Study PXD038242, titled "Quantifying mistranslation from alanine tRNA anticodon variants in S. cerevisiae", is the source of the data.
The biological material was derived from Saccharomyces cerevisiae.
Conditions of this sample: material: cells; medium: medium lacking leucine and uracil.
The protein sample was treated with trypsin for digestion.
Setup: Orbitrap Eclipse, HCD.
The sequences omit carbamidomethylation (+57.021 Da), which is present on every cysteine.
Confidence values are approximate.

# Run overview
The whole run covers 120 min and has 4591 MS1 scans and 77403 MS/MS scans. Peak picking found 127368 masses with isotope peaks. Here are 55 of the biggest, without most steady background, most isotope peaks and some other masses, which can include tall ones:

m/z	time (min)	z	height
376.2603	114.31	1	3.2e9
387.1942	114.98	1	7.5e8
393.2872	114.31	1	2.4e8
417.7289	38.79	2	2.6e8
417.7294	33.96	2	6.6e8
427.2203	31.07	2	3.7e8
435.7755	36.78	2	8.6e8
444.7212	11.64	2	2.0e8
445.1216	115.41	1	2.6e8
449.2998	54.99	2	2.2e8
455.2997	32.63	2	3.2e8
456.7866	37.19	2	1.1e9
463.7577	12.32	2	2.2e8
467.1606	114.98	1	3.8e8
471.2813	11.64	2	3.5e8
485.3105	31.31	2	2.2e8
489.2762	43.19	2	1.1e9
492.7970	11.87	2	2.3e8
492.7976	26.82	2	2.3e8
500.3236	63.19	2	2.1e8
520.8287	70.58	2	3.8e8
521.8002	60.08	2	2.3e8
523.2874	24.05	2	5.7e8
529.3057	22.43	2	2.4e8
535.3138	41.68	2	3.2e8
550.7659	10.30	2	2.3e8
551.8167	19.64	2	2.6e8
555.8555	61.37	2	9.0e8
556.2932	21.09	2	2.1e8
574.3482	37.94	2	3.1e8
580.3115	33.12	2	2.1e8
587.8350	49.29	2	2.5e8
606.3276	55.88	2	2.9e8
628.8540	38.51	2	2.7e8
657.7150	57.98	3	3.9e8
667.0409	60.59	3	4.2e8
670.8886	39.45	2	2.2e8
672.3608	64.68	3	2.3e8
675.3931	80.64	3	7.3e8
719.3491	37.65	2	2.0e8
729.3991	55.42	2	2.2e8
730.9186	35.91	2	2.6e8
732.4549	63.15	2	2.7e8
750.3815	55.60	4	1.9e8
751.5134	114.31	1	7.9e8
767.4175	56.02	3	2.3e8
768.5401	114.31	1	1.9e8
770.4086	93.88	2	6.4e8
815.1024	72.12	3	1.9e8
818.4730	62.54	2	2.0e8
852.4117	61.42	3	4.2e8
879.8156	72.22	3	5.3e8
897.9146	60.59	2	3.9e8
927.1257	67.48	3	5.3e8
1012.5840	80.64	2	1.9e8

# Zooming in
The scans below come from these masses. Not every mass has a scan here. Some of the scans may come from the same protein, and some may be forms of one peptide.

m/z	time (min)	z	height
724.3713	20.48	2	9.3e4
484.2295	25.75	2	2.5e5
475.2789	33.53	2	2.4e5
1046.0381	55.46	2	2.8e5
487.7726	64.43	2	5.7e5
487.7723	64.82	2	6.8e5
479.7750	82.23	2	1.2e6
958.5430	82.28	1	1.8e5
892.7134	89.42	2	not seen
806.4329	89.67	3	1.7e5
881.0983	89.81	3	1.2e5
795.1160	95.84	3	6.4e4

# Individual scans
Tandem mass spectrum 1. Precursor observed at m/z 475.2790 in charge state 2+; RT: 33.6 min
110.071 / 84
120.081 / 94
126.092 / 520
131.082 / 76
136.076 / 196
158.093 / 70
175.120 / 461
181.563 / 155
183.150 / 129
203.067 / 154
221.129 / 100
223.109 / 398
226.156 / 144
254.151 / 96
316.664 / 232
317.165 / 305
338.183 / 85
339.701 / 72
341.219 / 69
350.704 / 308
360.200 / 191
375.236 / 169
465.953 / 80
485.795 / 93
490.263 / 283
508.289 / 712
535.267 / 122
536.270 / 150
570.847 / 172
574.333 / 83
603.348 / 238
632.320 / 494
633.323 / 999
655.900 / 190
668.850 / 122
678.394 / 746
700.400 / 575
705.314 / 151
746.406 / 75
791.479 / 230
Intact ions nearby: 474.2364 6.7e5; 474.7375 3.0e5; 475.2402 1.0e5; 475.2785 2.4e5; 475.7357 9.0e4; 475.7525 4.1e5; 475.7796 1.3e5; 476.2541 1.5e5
Possible sequences:
* GTIK(ac)GIYR | 90%
Protein: Vacuolar membrane-associated protein IML1 (IML1, P47170)
Fragment matches:
imm K(ac)-NH3 126.092
a2 131.082
imm Y 136.076
y1-NH3 158.093
y1 175.120
b3-H2O 254.151
y2 338.183
y5 2+ 339.701
internal IK(ac)G 341.219
y4 508.289
y5 678.394
y6 791.479

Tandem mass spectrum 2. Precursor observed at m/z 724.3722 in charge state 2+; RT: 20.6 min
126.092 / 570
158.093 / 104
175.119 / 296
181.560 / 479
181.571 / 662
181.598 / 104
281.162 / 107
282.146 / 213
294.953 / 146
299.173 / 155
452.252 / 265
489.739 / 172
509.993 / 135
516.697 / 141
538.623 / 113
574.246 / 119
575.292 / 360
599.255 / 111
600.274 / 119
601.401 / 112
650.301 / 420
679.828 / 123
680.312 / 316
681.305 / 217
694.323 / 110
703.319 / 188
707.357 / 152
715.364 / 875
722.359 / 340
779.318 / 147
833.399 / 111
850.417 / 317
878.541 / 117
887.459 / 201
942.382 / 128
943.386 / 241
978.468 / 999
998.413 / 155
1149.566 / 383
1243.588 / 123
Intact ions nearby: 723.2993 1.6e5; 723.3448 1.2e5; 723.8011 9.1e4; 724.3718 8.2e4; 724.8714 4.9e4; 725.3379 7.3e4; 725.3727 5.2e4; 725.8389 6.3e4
Possible sequences:
* QK(ac)K(ac)EQFGSQQR | 90%
Protein: Vacuolar membrane-associated protein IML1 (IML1, P47170)
Fragment matches:
imm K(ac)-NH3 126.092
y1-NH3 158.093
y1 175.119
b2-H2O 281.162
b2-NH3 282.146
b2 299.173
b3-NH3 452.252
y5 575.292
p-H2O 2+ 715.364
y6 722.359
y7-NH3 833.399
y7 850.417
y9 1149.566

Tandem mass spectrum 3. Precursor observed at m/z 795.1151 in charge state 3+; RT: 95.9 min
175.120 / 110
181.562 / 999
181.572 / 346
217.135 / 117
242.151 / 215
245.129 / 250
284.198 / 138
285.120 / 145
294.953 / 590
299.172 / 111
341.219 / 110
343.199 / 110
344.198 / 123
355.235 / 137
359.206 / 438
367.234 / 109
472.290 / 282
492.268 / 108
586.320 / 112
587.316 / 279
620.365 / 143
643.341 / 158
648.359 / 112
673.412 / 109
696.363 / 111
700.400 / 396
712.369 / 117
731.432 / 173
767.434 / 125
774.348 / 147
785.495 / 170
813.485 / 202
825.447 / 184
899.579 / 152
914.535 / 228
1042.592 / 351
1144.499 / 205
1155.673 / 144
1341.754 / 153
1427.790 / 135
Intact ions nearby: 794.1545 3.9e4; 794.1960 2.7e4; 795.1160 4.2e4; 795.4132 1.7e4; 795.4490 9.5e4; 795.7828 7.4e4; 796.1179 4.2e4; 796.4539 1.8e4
Possible sequences:
* AK(ac)TSNVSILSGQLQTLLDLPSR | 98%
Protein: Vacuolar membrane-associated protein IML1 (IML1, P47170)
Fragment matches:
y1 175.120
b2 242.151
internal GQL 299.172
b3 343.199
y3 359.206
y4 472.290
y5 587.316
b6 643.341
y6 700.400
b7-H2O 712.369
y7 813.485
b8-H2O 825.447
y8 914.535
y9 1042.592
y10 1155.673
b13 1341.754
y13 1427.790

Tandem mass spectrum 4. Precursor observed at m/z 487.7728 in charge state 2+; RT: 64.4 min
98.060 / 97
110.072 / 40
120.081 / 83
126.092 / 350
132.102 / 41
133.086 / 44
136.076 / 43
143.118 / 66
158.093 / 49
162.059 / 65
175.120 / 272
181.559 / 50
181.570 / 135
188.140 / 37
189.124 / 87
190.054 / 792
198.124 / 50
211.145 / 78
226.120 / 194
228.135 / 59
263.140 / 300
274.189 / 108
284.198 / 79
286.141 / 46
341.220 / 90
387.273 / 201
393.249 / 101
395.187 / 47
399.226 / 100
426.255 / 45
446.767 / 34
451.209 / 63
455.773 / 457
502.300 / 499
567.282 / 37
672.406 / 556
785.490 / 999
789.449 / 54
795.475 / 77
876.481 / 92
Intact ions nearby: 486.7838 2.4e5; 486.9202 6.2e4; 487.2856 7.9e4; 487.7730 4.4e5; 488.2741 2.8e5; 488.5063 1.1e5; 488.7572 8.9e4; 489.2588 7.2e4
Possible sequences:
* (ac)-M(ox)LK(ac)DLVR | 99%
Protein: ER membrane protein complex subunit 2 (EMC2, P47133)
Fragment matches:
imm K(ac)-NH3 126.092
imm K(ac) 143.118
y1-NH3 158.093
a1 162.059
y1 175.120
b1 190.054
y2 274.189
internal LK(ac) 284.198
internal K(ac)D 286.141
y3 387.273
y6 2+ 393.249
internal LK(ac)D 399.226
p-CH4SO 2+ 455.773
y4 502.300
y5 672.406
y6 785.490

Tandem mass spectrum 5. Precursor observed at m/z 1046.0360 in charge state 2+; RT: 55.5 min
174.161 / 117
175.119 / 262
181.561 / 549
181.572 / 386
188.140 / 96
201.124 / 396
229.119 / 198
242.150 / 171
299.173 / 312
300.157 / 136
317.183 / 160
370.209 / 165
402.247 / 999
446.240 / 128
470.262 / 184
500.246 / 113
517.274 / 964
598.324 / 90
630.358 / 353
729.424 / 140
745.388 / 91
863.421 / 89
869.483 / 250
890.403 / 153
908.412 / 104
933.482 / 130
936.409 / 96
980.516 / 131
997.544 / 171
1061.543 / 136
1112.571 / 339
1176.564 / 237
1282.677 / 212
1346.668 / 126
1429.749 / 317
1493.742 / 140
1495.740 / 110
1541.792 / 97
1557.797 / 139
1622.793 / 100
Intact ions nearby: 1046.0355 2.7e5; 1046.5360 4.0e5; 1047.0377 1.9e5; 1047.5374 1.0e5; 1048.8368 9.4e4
Possible sequences: unknown

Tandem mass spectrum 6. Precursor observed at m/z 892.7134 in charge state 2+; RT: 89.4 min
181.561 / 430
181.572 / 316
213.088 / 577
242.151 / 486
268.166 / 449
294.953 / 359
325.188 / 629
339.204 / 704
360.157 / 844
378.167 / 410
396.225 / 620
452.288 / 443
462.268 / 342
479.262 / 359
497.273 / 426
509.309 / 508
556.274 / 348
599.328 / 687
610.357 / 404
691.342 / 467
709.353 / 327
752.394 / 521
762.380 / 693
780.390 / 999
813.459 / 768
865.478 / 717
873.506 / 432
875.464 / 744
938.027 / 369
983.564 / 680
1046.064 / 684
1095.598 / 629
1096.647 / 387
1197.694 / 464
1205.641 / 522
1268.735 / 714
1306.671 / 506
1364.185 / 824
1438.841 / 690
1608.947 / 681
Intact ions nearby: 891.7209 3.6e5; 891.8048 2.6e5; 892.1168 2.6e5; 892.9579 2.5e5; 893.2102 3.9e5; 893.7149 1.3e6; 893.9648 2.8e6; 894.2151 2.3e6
Possible sequences: unknown

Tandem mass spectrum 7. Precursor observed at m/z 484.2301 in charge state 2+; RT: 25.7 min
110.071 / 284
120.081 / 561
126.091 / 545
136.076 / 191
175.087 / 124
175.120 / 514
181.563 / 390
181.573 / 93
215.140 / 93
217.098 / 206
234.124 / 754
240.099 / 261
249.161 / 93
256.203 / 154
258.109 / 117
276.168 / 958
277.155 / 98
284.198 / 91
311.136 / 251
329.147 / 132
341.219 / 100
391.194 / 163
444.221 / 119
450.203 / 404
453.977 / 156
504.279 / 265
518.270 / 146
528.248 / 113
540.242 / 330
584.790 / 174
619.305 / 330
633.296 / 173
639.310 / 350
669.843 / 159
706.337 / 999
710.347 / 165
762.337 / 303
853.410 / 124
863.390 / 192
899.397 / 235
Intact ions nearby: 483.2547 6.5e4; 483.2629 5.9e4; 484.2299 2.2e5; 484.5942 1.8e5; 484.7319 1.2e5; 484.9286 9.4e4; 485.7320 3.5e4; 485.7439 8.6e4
Possible sequences:
* NFSDIDTR | 99%
Protein: Vacuolar membrane-associated protein IML1 (IML1, P47170)
Fragment matches:
imm F 120.081
y1 175.120
a2 234.124
y2 276.168
y3 391.194
y4 504.279
y5 619.305
y6 706.337
y7 853.410

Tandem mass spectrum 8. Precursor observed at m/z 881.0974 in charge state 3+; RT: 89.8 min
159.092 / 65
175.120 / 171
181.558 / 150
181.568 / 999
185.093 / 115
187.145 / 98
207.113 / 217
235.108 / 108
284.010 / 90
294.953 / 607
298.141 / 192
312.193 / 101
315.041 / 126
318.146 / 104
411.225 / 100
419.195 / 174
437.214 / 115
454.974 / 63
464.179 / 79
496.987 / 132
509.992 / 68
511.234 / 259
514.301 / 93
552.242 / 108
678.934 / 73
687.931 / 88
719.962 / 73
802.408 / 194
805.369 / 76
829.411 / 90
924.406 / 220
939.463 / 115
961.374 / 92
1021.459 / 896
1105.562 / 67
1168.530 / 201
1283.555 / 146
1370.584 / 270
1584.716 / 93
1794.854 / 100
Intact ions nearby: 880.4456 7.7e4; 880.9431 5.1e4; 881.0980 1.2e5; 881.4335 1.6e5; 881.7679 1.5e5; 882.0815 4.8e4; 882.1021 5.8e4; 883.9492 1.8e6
Possible sequences:
* SFTTPAELPITISDFPSK(ac)DDFDR | 99%
Protein: Vacuolar membrane-associated protein IML1 (IML1, P47170)
Fragment matches:
y1 175.120
internal PS 185.093
a2 207.113
b2 235.108
internal PAE 298.141
internal PIT 312.193
b3-H2O 318.146
internal PAEL 411.225
y6 2+ 419.195
y3 437.214
y8 2+ 511.234
y4 552.242
b8-H2O 829.411
y7 924.406
y8 1021.459
y9 1168.530
y10 1283.555
y11 1370.584
y13 1584.716
y15 1794.854

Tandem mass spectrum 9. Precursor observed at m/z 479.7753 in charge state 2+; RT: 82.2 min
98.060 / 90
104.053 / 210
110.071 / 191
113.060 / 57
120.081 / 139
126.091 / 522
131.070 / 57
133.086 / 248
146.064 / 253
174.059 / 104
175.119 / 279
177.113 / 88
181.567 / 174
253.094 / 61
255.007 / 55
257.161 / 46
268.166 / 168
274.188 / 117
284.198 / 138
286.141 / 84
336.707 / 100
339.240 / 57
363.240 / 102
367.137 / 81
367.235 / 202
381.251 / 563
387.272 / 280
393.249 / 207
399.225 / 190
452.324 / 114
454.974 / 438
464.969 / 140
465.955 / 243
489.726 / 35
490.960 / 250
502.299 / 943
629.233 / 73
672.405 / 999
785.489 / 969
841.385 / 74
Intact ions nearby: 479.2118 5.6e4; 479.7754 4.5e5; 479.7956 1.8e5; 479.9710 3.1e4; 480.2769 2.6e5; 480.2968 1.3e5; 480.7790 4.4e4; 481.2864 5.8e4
Against scan 4, this peptide measures about 16.00 Da lighter. Recurring here: scan 4's y1, y2, y3, y4, y5, y6 and y6 2+. Moved by the same mass: scan 4's b1 to 174.059.
Possible sequences:
* (ac)-MLK(ac)DLVR | 99%
Protein: ER membrane protein complex subunit 2 (EMC2, P47133)
Fragment matches:
imm M 104.053
imm K(ac)-NH3 126.091
a1 146.064
b1 174.059
y1 175.119
y2-NH3 257.161
y2 274.188
internal LK(ac) 284.198
internal K(ac)D 286.141
y5 2+ 336.707
y3 387.272
y6 2+ 393.249
internal LK(ac)D 399.225
y4 502.299
y5 672.405
y6 785.489

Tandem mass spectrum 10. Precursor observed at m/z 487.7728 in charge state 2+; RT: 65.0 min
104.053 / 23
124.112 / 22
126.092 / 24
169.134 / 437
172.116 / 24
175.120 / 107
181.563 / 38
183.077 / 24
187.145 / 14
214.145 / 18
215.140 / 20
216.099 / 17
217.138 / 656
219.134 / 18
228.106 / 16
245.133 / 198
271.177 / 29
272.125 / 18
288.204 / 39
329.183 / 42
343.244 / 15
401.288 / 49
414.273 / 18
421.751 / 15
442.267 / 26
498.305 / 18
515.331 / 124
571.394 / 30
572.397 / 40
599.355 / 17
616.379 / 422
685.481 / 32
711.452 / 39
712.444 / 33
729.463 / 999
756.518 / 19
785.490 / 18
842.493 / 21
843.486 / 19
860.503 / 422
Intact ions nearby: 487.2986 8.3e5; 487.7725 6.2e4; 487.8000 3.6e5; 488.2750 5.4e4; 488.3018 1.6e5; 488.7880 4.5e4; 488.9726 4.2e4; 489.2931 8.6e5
Possible sequences:
* (ac)-M(ox)LK(ac)DLVR | 50%
* something else | 50%
Protein: ER membrane protein complex subunit 2 (EMC2, P47133), if the peptide is right
Fragment matches:
imm M 104.053
imm K(ac)-NH3 126.092
y1 175.120
y6 785.490

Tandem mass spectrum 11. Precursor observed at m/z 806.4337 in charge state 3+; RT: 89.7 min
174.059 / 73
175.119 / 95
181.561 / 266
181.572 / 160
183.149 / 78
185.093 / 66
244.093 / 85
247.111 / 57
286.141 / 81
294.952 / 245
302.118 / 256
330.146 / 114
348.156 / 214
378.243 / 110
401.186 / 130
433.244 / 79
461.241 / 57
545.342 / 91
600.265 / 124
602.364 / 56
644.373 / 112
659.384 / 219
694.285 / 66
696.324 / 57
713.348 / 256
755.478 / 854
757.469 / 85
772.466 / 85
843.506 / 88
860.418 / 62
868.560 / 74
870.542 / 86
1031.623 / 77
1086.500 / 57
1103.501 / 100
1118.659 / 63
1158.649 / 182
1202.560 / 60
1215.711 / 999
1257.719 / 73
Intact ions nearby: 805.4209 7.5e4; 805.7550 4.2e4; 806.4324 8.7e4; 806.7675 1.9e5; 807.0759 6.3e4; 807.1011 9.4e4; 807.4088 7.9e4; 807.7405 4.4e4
Possible sequences:
* K(ac)DEANLFDQVPSYIPLVK(ac)TR | 90%
Protein: Vacuolar membrane-associated protein IML1 (IML1, P47170)
Fragment matches:
y1 175.119
internal PS 185.093
internal DQ 244.093
b2 286.141
internal PSY-H2O 330.146
internal PSY 348.156
y6 2+ 378.243
internal PSYI 461.241
y4 545.342
b5 600.265
b6-NH3 696.324
b6 713.348
y6 755.478
b7 860.418
y7 868.560
y8 1031.623
b9 1103.501
y9 1118.659
b10 1202.560
y10 1215.711

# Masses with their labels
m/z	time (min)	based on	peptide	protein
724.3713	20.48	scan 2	QK(ac)K(ac)EQFGSQQR	IML1
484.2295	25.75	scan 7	NFSDIDTR	IML1
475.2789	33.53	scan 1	GTIK(ac)GIYR	IML1
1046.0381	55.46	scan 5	unknown	-
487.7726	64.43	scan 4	(ac)-M(ox)LK(ac)DLVR	EMC2
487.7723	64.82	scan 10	(ac)-M(ox)LK(ac)DLVR (uncertain)	EMC2, if the peptide is right
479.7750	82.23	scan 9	(ac)-MLK(ac)DLVR	EMC2
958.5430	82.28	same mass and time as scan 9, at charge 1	(ac)-MLK(ac)DLVR	EMC2
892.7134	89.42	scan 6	unknown	-
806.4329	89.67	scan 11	K(ac)DEANLFDQVPSYIPLVK(ac)TR	IML1
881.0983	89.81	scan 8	SFTTPAELPITISDFPSK(ac)DDFDR	IML1
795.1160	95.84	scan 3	AK(ac)TSNVSILSGQLQTLLDLPSR	IML1

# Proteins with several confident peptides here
- Scans 1, 2, 3, 7, 8 and 11: 6 peptides of Vacuolar membrane-associated protein IML1 (IML1, P47170). These scans cover residues 49-59, 167-188, 247-254, 888-910, 1013-1032 and 1230-1237 of its 1584 residues.